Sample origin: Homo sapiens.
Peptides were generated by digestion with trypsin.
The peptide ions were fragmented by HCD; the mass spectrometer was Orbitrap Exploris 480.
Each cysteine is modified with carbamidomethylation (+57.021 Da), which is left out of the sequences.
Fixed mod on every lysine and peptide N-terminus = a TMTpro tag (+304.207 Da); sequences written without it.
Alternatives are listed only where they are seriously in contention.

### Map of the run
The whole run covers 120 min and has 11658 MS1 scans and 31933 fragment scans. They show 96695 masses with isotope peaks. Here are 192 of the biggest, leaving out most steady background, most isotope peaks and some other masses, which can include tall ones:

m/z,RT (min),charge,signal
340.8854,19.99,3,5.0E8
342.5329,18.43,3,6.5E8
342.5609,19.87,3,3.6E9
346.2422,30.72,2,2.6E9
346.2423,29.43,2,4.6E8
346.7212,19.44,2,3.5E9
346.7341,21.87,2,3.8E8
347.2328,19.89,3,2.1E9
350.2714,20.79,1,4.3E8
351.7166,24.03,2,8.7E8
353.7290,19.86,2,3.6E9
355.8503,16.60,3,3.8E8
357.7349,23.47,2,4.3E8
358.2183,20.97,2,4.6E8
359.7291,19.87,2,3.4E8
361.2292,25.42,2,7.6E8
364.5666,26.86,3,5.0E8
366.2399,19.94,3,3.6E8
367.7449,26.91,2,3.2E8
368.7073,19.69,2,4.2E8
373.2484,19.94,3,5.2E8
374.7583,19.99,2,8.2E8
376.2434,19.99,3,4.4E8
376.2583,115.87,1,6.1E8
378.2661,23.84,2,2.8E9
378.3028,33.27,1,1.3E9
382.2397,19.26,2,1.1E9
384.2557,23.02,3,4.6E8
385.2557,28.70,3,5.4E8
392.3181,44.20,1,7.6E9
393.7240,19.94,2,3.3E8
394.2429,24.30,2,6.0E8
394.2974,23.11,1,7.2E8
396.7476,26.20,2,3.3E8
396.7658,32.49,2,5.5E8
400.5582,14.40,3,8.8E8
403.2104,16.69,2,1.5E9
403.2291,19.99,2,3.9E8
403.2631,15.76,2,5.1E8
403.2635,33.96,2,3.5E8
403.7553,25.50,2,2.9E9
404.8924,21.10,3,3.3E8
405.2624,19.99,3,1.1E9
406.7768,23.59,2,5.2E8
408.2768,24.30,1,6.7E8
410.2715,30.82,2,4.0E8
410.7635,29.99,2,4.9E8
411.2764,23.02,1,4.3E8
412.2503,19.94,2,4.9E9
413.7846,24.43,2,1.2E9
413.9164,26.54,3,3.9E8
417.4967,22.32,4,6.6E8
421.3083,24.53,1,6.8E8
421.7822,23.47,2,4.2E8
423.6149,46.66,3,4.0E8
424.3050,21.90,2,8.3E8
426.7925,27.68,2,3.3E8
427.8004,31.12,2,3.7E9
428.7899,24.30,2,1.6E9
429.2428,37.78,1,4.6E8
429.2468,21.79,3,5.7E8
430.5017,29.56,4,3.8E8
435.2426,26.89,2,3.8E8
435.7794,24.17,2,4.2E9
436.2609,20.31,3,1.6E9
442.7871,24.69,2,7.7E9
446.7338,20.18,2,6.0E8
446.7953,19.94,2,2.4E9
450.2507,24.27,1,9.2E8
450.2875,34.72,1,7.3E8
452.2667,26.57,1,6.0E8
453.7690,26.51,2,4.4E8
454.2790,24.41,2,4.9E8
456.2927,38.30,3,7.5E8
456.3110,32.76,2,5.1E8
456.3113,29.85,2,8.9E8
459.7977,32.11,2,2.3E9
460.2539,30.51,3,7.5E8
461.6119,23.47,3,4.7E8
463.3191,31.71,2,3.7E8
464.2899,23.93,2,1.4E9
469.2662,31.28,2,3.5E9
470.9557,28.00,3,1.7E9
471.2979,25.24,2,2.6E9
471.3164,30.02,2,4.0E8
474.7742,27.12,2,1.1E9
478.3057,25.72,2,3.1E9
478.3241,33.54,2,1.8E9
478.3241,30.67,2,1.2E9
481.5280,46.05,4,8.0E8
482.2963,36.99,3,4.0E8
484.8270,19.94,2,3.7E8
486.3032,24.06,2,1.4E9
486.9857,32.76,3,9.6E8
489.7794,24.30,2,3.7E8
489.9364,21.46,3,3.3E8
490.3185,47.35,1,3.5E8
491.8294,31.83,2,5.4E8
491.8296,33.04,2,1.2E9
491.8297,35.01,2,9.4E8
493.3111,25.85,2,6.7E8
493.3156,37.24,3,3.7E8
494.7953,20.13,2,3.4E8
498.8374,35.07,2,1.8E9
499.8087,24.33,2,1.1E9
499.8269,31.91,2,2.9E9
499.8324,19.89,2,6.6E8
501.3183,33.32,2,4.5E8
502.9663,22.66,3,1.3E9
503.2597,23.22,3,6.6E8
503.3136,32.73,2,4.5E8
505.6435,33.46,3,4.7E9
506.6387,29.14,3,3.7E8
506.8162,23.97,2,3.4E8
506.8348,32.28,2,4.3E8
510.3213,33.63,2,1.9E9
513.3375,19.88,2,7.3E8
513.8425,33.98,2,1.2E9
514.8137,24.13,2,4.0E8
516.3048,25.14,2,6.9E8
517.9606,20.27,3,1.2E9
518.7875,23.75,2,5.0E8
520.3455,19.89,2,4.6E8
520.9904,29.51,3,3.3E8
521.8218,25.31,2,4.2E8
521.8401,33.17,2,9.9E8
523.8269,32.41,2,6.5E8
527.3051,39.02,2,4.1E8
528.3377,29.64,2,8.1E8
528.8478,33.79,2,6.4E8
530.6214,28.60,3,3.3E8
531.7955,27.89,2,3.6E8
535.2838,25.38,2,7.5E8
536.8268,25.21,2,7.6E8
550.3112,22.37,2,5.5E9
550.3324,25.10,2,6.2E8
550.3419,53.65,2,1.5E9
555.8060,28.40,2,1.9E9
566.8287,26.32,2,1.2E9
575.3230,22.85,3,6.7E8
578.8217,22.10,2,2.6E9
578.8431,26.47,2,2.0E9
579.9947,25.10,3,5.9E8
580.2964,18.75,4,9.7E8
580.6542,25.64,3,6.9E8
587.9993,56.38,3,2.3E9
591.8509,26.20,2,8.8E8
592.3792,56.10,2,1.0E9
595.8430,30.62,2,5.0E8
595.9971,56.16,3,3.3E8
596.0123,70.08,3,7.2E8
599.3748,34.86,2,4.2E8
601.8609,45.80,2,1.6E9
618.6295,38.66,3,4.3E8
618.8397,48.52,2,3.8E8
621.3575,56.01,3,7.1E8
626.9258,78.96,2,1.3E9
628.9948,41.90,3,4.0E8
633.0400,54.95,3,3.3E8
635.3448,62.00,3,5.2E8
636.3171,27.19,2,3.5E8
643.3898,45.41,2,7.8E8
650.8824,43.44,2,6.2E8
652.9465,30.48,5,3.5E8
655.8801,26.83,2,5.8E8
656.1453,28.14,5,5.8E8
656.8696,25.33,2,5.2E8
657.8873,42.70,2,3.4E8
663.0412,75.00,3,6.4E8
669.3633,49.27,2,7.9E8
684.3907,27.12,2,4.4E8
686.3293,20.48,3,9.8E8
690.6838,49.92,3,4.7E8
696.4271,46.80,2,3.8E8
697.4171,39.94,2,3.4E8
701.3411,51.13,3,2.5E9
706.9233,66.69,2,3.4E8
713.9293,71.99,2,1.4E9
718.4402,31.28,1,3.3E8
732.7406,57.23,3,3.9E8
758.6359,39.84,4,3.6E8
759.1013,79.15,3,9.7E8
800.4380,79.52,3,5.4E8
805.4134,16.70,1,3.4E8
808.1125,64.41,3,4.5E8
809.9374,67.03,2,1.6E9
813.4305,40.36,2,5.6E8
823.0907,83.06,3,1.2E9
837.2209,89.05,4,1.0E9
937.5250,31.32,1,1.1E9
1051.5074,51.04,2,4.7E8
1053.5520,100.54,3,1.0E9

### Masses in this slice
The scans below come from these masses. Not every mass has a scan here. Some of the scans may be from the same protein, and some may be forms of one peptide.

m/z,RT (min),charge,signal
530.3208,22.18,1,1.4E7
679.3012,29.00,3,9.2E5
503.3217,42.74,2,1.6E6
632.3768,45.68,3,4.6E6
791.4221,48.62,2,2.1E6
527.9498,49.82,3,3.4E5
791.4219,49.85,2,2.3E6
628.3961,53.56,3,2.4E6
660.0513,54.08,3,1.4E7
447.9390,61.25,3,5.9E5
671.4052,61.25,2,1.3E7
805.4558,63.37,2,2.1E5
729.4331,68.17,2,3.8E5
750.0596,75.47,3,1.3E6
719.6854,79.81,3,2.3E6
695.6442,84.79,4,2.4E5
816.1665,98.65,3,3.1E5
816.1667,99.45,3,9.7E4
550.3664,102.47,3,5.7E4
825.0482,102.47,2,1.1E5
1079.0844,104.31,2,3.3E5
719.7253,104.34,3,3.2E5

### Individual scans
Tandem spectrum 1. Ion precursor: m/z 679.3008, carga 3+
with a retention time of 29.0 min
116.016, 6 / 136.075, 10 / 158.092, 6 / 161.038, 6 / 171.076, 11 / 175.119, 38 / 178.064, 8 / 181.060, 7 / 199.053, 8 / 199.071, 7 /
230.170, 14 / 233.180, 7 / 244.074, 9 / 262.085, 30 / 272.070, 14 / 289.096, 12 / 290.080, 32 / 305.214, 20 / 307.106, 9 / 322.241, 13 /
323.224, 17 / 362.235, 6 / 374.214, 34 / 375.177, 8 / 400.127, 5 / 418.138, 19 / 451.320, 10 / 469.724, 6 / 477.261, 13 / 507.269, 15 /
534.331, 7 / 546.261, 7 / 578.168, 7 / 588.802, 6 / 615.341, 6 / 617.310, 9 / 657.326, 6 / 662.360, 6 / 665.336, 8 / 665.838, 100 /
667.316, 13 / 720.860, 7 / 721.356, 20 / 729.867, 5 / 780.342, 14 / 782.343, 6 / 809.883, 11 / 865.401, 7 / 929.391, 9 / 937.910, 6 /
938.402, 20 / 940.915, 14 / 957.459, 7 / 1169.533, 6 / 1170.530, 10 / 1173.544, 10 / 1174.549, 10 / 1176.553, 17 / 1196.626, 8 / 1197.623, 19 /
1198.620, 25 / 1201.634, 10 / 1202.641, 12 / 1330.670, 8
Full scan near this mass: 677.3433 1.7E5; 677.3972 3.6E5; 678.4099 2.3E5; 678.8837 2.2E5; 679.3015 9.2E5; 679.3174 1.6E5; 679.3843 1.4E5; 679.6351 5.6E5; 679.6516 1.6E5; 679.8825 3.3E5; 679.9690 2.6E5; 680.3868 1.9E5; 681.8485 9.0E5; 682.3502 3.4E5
Marked peaks: -
Hits: no reliable match

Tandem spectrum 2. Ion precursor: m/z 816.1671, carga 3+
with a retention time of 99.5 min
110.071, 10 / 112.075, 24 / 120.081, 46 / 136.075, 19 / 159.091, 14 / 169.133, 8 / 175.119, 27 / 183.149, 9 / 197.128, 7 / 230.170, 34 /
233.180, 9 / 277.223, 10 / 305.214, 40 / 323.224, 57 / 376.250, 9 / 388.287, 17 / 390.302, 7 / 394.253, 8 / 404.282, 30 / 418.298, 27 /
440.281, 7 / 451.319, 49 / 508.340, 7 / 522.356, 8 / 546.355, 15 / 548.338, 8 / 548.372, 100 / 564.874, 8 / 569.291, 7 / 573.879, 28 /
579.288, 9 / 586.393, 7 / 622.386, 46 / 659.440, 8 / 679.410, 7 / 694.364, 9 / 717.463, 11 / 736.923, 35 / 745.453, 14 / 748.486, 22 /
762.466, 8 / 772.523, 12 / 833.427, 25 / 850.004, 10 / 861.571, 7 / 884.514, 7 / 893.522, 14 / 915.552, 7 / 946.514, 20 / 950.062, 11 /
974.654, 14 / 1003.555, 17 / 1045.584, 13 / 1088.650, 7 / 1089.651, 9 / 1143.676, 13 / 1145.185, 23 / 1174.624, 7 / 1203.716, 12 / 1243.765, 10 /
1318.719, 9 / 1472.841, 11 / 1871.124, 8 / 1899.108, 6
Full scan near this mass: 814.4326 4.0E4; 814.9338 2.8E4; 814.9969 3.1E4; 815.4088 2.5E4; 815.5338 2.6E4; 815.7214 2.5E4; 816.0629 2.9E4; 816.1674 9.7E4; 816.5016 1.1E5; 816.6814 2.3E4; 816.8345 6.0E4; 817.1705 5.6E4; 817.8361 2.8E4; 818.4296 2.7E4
Marked peaks: 451.319: y1+, 548.372: y2+, 748.486: y4+, 861.571: y5+, 974.654: y6+, 1203.716: y8+, 418.298: b1+, 546.355: b2+, 659.440: b3+, 772.523: b4+, 564.874: b7++, 1243.765: b8+, 622.386: b8++, 679.410: b9++, 1472.841: b10+, 736.923: b10++, 850.004: b12++, 893.522: b13++, 1899.108: b14+, 950.062: b14++, 884.514: b13-H2O++, 390.302: a1+, 1871.124: a14+, 305.214: cleaved tag
Hits:
1. LQILSLRDNDLISLPK (confidence 99%)
Source protein: Ras suppressor protein 1 (RSU1, Q15404)

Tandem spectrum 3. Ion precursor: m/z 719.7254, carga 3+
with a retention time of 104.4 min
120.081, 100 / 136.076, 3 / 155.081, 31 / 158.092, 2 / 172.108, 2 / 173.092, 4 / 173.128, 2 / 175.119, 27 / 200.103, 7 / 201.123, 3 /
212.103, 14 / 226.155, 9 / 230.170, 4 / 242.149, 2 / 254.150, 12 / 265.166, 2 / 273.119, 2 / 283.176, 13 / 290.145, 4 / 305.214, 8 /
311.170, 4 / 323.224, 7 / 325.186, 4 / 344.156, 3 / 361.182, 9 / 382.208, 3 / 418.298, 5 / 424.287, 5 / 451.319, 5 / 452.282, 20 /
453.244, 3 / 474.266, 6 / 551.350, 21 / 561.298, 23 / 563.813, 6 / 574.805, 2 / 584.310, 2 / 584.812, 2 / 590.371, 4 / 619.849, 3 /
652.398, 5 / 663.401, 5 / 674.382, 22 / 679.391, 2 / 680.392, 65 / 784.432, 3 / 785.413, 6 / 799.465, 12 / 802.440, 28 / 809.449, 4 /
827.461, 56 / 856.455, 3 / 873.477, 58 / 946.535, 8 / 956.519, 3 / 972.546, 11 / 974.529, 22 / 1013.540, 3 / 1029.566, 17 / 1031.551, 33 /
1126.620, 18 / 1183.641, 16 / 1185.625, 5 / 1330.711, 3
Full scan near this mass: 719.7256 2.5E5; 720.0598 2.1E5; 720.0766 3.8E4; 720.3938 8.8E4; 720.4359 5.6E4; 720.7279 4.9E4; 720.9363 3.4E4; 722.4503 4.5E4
Marked peaks: 175.119: y1+, 290.145: y2+, 361.182: y3+, 474.266: y4+, 561.298: y5+, 674.382: y6+, 802.440: y7+, 873.477: y8+, 972.546: y9+, 1029.566: y10+, 1126.620: y11+, 563.813: y11++, 1183.641: y12+, 1330.711: y13+, 452.282: b1+, 551.350: b2+, 680.392: b3+, 827.461: b4+, 974.529: b5+, 1031.551: b6+, 1185.625: b8+, 158.092: y1-NH3+, 273.119: y2-NH3+, 344.156: y3-NH3+, 784.432: y7-H2O+, 785.413: y7-NH3+, 856.455: y8-NH3+, 809.449: b4-H2O+, 956.519: b5-H2O+, 1013.540: b6-H2O+, 424.287: a1+, 652.398: a3+, 799.465: a4+, 946.535: a5+, 155.081: internal-GP, 172.108: internal-AQ-CO, 173.128: internal-LS-CO, 200.103: internal-AQ, 201.123: internal-LS, 212.103: internal-GPG, 242.149: internal-QL, 254.150: internal-PGV, 311.170: internal-GPGV, 325.186: internal-PGVA, 453.244: internal-PGVAQ, 120.081: immonium F, 305.214: cleaved tag
Hits:
1. FVEFFGPGVAQLSIADR (confidence 99%)
Source protein: Cytoplasmic aconitate hydratase (ACO1, P21399)

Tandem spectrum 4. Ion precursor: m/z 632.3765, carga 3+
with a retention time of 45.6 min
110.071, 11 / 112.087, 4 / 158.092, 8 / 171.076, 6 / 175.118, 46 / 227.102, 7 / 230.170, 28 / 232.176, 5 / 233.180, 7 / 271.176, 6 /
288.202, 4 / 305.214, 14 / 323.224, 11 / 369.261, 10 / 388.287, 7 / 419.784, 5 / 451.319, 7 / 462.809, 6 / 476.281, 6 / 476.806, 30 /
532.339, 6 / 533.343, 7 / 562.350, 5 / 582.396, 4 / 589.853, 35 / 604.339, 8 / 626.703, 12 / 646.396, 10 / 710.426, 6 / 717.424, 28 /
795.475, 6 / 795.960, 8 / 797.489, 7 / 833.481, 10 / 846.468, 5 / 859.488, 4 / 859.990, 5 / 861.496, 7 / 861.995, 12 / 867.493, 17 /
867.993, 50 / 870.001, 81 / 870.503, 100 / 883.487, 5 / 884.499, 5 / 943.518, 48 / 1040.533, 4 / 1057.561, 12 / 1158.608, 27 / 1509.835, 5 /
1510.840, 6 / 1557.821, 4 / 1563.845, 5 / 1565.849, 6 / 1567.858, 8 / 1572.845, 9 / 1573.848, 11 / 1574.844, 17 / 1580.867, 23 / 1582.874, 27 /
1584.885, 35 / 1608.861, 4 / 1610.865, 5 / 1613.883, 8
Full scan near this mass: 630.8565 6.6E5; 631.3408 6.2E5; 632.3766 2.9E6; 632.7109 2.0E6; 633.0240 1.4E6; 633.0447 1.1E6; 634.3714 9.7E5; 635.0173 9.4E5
Marked peaks: 175.118: y1+, 288.202: y2+, 476.281: y4+, 604.339: y5+, 717.424: y6+, 846.468: y7+, 943.518: y8+, 1057.561: y9+, 1158.608: y10+, 369.261: b1++, 419.784: b2++, 476.806: b3++, 589.853: b5++, 646.396: b6++, 710.426: b7++, 158.092: y1-NH3+, 271.176: y2-NH3+, 1040.533: y9-NH3+, 626.703: parent-NH3+++, 112.087: immonium R-NH3, 305.214: cleaved tag
Hits:
1. KTNPEIQSTLR (confidence 99%)
Source protein: Caspase-14 (CASP14, P31944), a common contaminant

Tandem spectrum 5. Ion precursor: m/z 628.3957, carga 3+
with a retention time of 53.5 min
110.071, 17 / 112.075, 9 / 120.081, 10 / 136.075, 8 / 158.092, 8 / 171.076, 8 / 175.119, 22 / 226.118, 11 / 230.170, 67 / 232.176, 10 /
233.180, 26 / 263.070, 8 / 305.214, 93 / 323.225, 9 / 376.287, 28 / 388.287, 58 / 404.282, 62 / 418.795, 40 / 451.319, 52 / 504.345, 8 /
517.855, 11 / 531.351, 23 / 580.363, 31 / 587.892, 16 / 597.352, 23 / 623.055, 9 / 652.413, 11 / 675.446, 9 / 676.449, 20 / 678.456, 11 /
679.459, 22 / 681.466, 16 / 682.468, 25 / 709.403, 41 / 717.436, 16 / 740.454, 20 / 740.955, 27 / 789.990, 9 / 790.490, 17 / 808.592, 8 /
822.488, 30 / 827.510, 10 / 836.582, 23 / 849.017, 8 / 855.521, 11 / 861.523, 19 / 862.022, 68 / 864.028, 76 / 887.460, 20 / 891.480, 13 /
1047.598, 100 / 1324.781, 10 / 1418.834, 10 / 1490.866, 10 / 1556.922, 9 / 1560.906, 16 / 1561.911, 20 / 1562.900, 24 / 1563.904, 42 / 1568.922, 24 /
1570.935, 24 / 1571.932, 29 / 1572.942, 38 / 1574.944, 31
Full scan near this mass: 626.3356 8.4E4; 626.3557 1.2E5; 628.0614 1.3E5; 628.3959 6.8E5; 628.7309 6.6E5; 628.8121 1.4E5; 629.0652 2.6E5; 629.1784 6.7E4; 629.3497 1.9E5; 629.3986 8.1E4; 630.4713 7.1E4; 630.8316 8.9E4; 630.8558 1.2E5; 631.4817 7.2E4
Marked peaks: 451.319: y1+, 580.363: y2+, 709.403: y3+, 822.488: y4+, 1047.598: y6+, 740.454: y7++, 404.282: b1+, 836.582: b2+, 418.795: b2++, 531.351: b4++, 587.892: b5++, 652.413: b6++, 376.287: a1+, 808.592: a2+, 305.214: cleaved tag, 740.955: y7++ 13C
Hits:
1. VKPQLEEK (confidence 99%)
Source protein: Cystatin-A (CSTA, P01040)

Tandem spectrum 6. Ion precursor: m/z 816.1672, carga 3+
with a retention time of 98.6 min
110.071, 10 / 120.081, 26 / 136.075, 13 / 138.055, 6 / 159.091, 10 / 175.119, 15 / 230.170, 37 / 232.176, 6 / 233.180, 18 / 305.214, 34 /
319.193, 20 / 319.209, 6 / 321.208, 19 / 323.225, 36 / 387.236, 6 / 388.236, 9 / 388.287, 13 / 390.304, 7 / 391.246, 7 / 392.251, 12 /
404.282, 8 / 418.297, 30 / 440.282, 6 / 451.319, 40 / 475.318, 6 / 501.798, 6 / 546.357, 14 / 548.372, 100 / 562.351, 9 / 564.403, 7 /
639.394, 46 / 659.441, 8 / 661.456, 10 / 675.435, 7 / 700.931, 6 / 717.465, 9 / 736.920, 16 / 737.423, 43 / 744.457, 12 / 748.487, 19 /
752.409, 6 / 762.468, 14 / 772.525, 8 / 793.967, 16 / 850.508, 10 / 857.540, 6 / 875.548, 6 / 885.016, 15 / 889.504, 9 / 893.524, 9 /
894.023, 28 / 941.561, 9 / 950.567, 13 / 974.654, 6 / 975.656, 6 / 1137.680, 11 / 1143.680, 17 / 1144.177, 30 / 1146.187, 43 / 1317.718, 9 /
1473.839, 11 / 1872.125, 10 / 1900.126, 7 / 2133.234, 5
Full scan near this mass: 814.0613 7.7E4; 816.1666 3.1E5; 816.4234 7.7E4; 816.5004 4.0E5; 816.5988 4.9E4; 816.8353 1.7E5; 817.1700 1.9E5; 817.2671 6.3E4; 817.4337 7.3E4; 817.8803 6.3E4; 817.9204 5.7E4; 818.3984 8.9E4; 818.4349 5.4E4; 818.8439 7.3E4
Same precursor as scan 2. Shared peaks include that scan's b3+, b4+, b10++, b13++, y1+, y2+, y4+ and y6+.
Marked peaks: 451.319: y1+, 548.372: y2+, 661.456: y3+, 748.487: y4+, 974.654: y6+, 418.297: b1+, 546.357: b2+, 659.441: b3+, 772.525: b4+, 736.920: b10++, 893.524: b13++, 885.016: b13-NH3++, 390.304: a1+, 305.214: cleaved tag, 975.656: y6+ 13C
Hits:
1. LQILSLRDNDLISLPK (confidence 99%)
Source protein: Ras suppressor protein 1 (RSU1, Q15404)

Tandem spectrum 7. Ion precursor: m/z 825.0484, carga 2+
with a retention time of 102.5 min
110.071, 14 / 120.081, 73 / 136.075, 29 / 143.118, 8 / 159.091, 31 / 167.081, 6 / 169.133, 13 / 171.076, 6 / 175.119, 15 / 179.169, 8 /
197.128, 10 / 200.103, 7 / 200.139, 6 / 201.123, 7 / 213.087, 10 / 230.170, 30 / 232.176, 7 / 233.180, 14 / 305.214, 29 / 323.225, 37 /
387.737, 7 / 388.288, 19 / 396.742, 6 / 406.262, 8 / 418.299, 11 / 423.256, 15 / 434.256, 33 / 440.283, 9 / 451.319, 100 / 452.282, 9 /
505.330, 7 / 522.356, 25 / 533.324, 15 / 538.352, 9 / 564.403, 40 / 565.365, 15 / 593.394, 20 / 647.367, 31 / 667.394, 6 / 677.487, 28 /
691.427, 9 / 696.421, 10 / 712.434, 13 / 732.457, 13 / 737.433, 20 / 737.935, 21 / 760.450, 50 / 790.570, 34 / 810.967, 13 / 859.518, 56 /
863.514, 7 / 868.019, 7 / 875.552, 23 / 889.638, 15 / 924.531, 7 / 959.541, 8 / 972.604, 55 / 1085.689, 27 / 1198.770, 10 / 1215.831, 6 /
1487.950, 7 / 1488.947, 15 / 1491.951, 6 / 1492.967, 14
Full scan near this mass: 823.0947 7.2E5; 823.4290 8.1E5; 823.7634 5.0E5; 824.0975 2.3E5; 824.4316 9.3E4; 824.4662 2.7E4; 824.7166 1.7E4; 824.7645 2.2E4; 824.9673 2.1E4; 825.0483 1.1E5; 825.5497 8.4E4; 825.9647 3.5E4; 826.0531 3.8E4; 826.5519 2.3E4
Marked peaks: 451.319: y1+, 564.403: y2+, 677.487: y3+, 790.570: y4+, 889.638: y5+, 1215.831: y8+, 434.256: b1+, 533.324: b2+, 647.367: b3+, 760.450: b4+, 859.518: b5+, 972.604: b6+, 1085.689: b7+, 1198.770: b8+, 406.262: a1+, 505.330: a2+, 732.457: a4+, 440.283: internal-NLVL, 305.214: cleaved tag
Hits:
1. EVNLVLLLK (confidence 99%)
Source protein: Protein-glutamine gamma-glutamyltransferase E (TGM3, Q08188)

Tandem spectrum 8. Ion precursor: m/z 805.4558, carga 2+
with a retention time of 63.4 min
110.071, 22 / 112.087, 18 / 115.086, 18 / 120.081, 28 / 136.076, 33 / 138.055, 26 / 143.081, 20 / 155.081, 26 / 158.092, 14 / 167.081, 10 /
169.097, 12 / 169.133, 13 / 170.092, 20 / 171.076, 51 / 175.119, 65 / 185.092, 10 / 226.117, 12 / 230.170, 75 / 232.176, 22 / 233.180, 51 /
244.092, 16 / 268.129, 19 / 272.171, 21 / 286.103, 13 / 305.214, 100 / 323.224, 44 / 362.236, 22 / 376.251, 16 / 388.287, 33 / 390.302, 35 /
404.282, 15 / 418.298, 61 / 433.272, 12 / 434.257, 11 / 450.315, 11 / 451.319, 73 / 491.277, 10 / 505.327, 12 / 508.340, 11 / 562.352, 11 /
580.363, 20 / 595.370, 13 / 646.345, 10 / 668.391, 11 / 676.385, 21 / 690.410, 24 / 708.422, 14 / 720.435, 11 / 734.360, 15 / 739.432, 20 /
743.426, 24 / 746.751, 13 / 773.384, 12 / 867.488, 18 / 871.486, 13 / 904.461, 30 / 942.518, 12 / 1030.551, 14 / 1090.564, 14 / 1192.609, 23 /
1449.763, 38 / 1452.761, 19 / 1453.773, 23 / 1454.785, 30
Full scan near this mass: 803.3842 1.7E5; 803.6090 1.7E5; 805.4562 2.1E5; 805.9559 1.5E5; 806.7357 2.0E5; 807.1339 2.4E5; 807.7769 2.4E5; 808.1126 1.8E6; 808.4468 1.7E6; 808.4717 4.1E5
Marked peaks: 451.319: y1+, 580.363: y2+, 743.426: y3+, 871.486: y4+, 942.518: y5+, 1192.609: y7+, 418.298: b1+, 505.327: b2+, 668.391: b3+, 739.432: b4+, 867.488: b5+, 1030.551: b6+, 562.352: y2-H2O+, 390.302: a1+, 136.076: immonium Y, 305.214: cleaved tag
Hits:
1. ISYAQYEK (confidence 99%)
Source protein: Protein-glutamine gamma-glutamyltransferase E (TGM3, Q08188)

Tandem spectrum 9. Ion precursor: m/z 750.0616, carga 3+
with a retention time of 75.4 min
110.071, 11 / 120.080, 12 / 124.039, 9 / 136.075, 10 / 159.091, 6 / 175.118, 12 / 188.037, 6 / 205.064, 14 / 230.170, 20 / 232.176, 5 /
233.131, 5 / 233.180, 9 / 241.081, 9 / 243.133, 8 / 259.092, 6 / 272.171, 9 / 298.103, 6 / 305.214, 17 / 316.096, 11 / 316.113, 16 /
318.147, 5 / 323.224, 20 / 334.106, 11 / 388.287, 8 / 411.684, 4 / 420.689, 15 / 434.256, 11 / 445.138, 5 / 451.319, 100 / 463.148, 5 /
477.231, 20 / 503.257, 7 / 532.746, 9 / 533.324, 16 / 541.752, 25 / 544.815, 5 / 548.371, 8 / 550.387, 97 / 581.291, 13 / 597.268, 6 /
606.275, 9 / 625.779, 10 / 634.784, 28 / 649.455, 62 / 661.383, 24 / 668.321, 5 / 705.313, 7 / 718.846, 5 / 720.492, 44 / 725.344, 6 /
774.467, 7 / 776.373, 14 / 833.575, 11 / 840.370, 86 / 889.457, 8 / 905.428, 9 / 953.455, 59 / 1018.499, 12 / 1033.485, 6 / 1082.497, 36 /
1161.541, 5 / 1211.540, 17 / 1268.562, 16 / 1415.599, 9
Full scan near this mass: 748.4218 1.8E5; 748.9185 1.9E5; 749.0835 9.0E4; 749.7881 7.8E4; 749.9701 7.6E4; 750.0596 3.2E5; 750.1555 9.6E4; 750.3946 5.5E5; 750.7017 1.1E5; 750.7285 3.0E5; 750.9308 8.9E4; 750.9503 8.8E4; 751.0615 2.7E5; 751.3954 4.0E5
Marked peaks: 451.319: y1+, 550.387: y2+, 649.455: y3+, 720.492: y4+, 833.575: y5+, 434.256: b1+, 581.291: b2+, 668.321: b3+, 725.344: b4+, 840.370: b5+, 953.455: b6+, 1082.497: b7+, 1211.540: b8+, 1268.562: b9+, 1415.599: b10+, 776.373: b5-CH4SO+, 889.457: b6-CH4SO+, 1018.499: b7-CH4SO+, 205.064: internal-GM[Oxidation], 241.081: internal-EE-H2O, 243.133: internal-LE, 259.092: internal-EE, 298.103: internal-EEG-H2O, 316.096: internal-EGM[Oxidation]-H2O, 316.113: internal-EEG, 318.147: internal-GM[Oxidation]L, 334.106: internal-EGM[Oxidation], 463.148: internal-EEGM[Oxidation], 305.214: cleaved tag
Hits:
1. EM[Oxidation]SGDLEEGM[Oxidation]LAVVK (confidence 99%)
Source protein: Annexin A11 (ANXA11, P50995)

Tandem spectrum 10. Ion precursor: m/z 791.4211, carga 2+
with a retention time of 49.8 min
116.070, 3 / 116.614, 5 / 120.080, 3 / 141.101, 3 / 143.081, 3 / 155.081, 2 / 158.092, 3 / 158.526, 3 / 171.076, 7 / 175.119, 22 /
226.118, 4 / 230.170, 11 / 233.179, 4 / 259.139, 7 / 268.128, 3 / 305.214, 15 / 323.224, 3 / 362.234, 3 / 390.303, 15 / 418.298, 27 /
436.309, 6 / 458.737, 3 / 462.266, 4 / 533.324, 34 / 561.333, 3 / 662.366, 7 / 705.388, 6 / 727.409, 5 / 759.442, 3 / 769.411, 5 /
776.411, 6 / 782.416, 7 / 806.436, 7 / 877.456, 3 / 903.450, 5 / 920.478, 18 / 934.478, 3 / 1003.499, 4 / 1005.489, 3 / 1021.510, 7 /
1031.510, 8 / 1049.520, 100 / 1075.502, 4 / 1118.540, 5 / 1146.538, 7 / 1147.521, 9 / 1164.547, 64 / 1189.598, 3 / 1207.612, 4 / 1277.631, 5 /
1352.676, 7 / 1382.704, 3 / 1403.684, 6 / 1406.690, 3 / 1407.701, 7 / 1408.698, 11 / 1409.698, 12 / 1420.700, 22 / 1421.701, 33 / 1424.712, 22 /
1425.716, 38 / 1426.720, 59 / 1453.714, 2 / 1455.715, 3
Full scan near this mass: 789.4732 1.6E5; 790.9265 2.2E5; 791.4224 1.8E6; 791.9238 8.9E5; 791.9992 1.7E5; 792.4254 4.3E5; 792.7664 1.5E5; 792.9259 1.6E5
Marked peaks: 175.119: y1+, 462.266: y4+, 561.333: y5+, 705.388: y7+, 806.436: y8+, 920.478: y9+, 1049.520: y10+, 1164.547: y11+, 418.298: b1+, 533.324: b2+, 662.366: b3+, 776.411: b4+, 877.456: b5+, 934.478: b6+, 1021.510: b7+, 1207.612: b9+, 158.092: y1-NH3+, 259.139: y2-NH3+, 903.450: y9-NH3+, 1031.510: y10-H2O+, 1146.538: y11-H2O+, 1147.521: y11-NH3+, 1003.499: b7-H2O+, 1189.598: b9-H2O+, 390.303: a1+, 782.416: parent-H2O++, 305.214: cleaved tag
Hits:
1. IN[Deamidated]ENTGSVSVTR (confidence 99%)
Source protein: Cadherin-13 (CDH13, P55290)

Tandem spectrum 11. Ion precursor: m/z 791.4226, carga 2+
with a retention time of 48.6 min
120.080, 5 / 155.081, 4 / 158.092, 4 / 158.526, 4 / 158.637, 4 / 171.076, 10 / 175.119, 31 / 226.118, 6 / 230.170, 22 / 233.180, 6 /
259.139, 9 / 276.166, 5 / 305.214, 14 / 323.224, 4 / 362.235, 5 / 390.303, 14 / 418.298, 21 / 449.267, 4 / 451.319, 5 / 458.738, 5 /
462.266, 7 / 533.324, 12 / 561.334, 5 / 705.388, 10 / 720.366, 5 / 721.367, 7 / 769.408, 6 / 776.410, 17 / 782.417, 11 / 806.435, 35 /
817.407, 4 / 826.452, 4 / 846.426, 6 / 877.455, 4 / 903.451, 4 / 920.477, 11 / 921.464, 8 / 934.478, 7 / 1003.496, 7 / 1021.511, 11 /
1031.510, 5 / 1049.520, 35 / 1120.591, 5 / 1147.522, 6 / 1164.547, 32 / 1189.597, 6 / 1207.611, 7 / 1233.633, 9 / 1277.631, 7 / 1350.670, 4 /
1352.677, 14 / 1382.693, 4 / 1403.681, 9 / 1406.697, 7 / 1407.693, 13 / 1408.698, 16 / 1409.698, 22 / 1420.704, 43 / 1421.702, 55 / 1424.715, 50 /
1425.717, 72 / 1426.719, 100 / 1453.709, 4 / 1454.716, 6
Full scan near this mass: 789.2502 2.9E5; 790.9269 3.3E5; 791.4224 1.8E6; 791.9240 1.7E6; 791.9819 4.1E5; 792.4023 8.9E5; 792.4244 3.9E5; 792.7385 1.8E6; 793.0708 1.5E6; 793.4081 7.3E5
The same precursor as scan 10. Recurring here: that scan's y1+, y4+, y5+, y7+, y8+, y9+, y10+ and y11+.
Marked peaks: 175.119: y1+, 276.166: y2+, 462.266: y4+, 561.334: y5+, 705.388: y7+, 806.435: y8+, 920.477: y9+, 1049.520: y10+, 1164.547: y11+, 418.298: b1+, 533.324: b2+, 776.410: b4+, 877.455: b5+, 934.478: b6+, 1021.511: b7+, 1207.611: b9+, 158.092: y1-NH3+, 259.139: y2-NH3+, 903.451: y9-NH3+, 1031.510: y10-H2O+, 1147.522: y11-NH3+, 1003.496: b7-H2O+, 1189.597: b9-H2O+, 390.303: a1+, 782.417: parent-H2O++, 305.214: cleaved tag
Hits:
1. IN[Deamidated]ENTGSVSVTR (confidence 99%)
Source protein: Cadherin-13 (CDH13, P55290)

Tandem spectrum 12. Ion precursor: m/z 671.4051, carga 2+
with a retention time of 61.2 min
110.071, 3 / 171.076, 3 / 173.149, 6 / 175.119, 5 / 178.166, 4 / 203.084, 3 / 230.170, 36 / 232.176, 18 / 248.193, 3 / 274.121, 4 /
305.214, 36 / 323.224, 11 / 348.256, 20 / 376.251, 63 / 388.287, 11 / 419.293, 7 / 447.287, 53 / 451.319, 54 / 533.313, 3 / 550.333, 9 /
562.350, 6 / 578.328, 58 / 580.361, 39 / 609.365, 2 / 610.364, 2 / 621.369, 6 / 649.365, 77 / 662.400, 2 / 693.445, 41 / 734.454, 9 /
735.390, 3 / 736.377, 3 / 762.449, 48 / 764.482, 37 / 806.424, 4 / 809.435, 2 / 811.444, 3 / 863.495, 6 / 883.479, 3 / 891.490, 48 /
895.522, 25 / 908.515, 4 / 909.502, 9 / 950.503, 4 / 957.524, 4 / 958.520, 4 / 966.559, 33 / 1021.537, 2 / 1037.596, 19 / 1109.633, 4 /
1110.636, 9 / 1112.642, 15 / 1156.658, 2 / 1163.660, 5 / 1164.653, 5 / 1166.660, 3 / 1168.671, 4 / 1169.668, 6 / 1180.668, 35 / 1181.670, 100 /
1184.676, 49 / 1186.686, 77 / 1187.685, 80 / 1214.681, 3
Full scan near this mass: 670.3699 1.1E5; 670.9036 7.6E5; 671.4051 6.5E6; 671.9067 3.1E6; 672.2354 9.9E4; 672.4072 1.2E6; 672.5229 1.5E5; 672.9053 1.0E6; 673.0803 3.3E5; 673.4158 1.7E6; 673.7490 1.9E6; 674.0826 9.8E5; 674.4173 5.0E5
Marked peaks: 451.319: y1+, 580.361: y2+, 693.445: y3+, 764.482: y4+, 895.522: y5+, 966.559: y6+, 376.251: b1+, 447.287: b2+, 578.328: b3+, 649.365: b4+, 762.449: b5+, 891.490: b6+, 562.350: y2-H2O+, 348.256: a1+, 419.293: a2+, 550.333: a3+, 621.369: a4+, 734.454: a5+, 863.495: a6+, 662.400: parent-H2O++, 203.084: internal-AM, 274.121: internal-AMA, 305.214: cleaved tag
Hits:
1. AAMALEK (confidence 99%)
Source protein: Ferritin light chain (FTL, P02792)

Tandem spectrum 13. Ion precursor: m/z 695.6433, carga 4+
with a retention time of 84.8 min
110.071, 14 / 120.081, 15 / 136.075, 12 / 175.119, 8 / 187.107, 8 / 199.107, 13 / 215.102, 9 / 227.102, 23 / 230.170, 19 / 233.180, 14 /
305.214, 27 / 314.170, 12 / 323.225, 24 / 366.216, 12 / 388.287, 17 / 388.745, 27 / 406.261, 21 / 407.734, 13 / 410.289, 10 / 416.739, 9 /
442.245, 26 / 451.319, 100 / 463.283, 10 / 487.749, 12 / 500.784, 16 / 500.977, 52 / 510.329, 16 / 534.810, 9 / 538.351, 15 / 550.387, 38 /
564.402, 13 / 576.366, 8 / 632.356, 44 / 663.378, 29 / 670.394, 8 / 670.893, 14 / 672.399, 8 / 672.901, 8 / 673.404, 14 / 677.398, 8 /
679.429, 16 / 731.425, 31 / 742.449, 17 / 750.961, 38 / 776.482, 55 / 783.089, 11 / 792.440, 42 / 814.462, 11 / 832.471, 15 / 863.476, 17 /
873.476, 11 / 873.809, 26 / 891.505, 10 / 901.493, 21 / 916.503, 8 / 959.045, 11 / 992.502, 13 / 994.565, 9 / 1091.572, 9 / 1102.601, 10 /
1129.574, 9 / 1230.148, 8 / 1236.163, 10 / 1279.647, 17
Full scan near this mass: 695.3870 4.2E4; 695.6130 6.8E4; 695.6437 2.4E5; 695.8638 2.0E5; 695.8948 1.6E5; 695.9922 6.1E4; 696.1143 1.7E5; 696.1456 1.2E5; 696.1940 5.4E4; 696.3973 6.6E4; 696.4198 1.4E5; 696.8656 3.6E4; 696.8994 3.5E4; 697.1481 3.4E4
Marked peaks: 451.319: y1+, 410.289: y4++, 510.329: y6++, 750.961: y10++, 500.977: y10+++, 959.045: y14++, 994.565: y15++, 663.378: y15+++, 1102.601: y17++, 463.283: b2+, 576.366: b3+, 792.440: b5+, 863.476: b6+, 1279.647: b10+, 742.449: y10-NH3++, 120.081: immonium F, 305.214: cleaved tag
Hits:
1. GTITDAPGFDPLRDAEVLRK (confidence 90%)
Source protein: Annexin A11 (ANXA11, P50995)

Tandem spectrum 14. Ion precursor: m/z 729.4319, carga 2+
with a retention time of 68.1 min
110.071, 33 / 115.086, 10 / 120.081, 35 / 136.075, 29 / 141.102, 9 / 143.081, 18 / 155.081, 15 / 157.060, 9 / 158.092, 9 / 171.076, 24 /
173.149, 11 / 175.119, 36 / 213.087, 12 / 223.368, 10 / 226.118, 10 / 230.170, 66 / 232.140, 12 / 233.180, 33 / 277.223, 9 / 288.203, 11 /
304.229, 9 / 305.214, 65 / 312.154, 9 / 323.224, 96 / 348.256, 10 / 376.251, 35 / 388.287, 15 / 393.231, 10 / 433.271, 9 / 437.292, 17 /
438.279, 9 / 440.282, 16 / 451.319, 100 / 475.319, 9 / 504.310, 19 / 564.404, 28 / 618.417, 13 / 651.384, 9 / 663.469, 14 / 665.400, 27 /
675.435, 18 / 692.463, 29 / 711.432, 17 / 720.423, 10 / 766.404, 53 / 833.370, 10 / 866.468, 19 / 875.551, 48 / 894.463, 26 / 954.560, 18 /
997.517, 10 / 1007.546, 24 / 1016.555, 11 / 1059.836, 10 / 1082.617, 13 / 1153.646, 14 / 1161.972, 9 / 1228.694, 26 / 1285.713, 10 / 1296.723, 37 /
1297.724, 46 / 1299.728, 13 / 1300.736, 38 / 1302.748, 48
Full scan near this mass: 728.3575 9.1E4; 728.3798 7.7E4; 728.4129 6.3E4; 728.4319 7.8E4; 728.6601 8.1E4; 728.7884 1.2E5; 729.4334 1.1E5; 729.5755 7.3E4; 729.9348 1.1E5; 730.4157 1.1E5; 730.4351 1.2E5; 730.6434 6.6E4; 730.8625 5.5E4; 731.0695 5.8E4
Marked peaks: 451.319: y1+, 564.404: y2+, 692.463: y3+, 954.560: y5+, 1082.617: y7+, 376.251: b1+, 433.271: b2+, 504.310: b3+, 651.384: b4+, 766.404: b5+, 894.463: b6+, 1007.546: b7+, 675.435: y3-NH3+, 348.256: a1+, 866.468: a6+, 720.423: parent-H2O++, 120.081: immonium F, 305.214: cleaved tag
Hits:
1. AGAFDQLK (confidence 99%)
Source protein: Signal recognition particle subunit SRP54 (SRP54, P61011)

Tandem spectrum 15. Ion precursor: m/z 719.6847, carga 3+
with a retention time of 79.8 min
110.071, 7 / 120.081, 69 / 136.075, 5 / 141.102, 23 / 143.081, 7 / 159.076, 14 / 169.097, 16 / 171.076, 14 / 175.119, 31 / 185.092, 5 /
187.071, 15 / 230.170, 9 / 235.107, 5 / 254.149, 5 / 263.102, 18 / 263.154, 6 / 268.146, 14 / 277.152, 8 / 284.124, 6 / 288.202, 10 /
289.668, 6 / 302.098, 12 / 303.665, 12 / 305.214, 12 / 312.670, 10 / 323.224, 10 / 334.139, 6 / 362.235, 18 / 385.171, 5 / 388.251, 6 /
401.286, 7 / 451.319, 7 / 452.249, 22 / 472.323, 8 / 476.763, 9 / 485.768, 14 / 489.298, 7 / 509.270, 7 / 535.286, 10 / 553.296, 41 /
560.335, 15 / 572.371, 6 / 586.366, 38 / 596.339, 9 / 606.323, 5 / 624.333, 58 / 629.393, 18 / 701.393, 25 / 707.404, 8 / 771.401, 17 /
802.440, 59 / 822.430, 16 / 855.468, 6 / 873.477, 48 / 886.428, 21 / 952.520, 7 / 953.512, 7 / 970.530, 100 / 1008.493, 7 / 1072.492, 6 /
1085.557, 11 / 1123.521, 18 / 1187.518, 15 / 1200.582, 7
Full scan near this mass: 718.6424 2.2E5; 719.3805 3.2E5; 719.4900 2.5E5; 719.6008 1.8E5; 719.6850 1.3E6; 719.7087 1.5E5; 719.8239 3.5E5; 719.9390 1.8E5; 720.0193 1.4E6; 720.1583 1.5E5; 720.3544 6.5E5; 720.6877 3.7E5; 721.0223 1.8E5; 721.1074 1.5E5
Marked peaks: 175.119: y1+, 288.202: y2+, 401.286: y3+, 472.323: y4+, 586.366: y5+, 701.393: y6+, 802.440: y7+, 873.477: y8+, 970.530: y9+, 485.768: y9++, 1085.557: y10+, 1200.582: y11+, 452.249: b1+, 553.296: b2+, 624.333: b3+, 771.401: b4+, 886.428: b5+, 1072.492: b7+, 1187.518: b8+, 855.468: y8-H2O+, 952.520: y9-H2O+, 953.512: y9-NH3+, 476.763: y9-H2O++, 489.298: b2-CH4SO+, 535.286: b2-H2O+, 560.335: b3-CH4SO+, 606.323: b3-H2O+, 707.404: b4-CH4SO+, 822.430: b5-CH4SO+, 1008.493: b7-CH4SO+, 1123.521: b8-CH4SO+, 596.339: a3+, 141.102: internal-PA-CO, 159.076: internal-DA-CO, 169.097: internal-PA, 187.071: internal-DA, 235.107: internal-FD-CO, 263.102: internal-FD, 284.124: internal-DPA, 302.098: internal-DAD, 334.139: internal-AFD, 385.171: internal-DPAT, 120.081: immonium F, 305.214: cleaved tag
Hits:
1. M[Oxidation]TAFDADDPATDNALLR (confidence 99%)
Source protein: Cadherin-13 (CDH13, P55290)

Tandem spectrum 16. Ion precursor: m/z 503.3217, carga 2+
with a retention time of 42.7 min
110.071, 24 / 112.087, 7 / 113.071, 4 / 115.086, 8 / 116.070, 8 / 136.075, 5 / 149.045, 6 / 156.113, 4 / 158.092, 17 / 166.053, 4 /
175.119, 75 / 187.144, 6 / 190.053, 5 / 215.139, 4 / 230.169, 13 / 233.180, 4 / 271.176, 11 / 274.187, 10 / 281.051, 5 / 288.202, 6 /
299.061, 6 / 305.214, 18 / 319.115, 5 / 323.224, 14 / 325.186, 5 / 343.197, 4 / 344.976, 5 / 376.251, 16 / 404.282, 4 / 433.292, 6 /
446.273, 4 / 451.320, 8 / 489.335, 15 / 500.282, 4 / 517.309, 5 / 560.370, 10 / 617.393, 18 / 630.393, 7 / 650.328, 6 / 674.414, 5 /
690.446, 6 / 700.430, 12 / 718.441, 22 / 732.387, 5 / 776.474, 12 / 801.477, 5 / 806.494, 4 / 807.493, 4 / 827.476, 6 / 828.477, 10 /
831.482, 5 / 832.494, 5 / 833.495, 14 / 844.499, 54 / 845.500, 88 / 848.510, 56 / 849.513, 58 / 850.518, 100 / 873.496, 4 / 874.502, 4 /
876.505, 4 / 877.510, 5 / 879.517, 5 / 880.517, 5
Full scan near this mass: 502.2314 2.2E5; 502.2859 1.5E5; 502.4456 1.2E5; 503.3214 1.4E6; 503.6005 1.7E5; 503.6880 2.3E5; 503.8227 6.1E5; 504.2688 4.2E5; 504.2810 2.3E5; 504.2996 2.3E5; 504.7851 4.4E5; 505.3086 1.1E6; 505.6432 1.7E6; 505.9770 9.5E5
Marked peaks: 175.119: y1+, 288.202: y2+, 446.273: y4+, 517.309: y5+, 630.393: y6+, 376.251: b1+, 489.335: b2+, 560.370: b3+, 617.393: b4+, 718.441: b5+, 158.092: y1-NH3+, 271.176: y2-NH3+, 500.282: y5-NH3+, 700.430: b5-H2O+, 690.446: a5+, 343.197: internal-IAGT, 112.087: immonium R-NH3, 305.214: cleaved tag
Hits:
1. AIAGTIR (confidence 98%)
Source protein: Cytoplasmic aconitate hydratase (ACO1, P21399)

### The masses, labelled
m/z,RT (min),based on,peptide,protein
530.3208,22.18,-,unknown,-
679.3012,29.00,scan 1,unknown,-
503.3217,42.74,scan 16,AIAGTIR,ACO1
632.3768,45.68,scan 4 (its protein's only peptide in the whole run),KTNPEIQSTLR,"CASP14, a contaminant (rests on one peptide)"
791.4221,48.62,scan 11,IN[Deamidated]ENTGSVSVTR,CDH13
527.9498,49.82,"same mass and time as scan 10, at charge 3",IN[Deamidated]ENTGSVSVTR,CDH13
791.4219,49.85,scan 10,IN[Deamidated]ENTGSVSVTR,CDH13
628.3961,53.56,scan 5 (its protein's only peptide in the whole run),VKPQLEEK,CSTA (rests on one peptide)
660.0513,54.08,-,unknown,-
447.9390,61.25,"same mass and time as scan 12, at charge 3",AAMALEK,FTL
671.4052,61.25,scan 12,AAMALEK,FTL
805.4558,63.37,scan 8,ISYAQYEK,TGM3
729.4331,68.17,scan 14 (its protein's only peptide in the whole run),AGAFDQLK,SRP54 (rests on one peptide)
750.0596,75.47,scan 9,EM[Oxidation]SGDLEEGM[Oxidation]LAVVK,ANXA11
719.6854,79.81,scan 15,M[Oxidation]TAFDADDPATDNALLR,CDH13
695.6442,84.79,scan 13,GTITDAPGFDPLRDAEVLRK,ANXA11
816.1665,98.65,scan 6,LQILSLRDNDLISLPK,RSU1
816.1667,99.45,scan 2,LQILSLRDNDLISLPK,RSU1
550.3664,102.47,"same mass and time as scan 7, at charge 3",EVNLVLLLK,TGM3
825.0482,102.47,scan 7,EVNLVLLLK,TGM3
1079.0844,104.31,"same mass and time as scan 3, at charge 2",FVEFFGPGVAQLSIADR,ACO1
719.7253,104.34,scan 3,FVEFFGPGVAQLSIADR,ACO1

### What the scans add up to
- Scans 3 and 16: 2 peptides of Cytoplasmic aconitate hydratase (ACO1, P21399). These scans cover residues 277-293 and 561-567 of its 889 residues.
- Scans 7 and 8: 2 peptides of Protein-glutamine gamma-glutamyltransferase E (TGM3, Q08188). These scans cover residues 498-506 and 555-562 of its 693 residues.
- Scans 9 and 13: 2 peptides of Annexin A11 (ANXA11, P50995). These scans cover residues 192-211 and 413-427 of its 505 residues.
- Scans 10, 11 and 15: 2 peptides of Cadherin-13 (CDH13, P55290). These scans cover residues 190-201 and 267-283 of its 713 residues.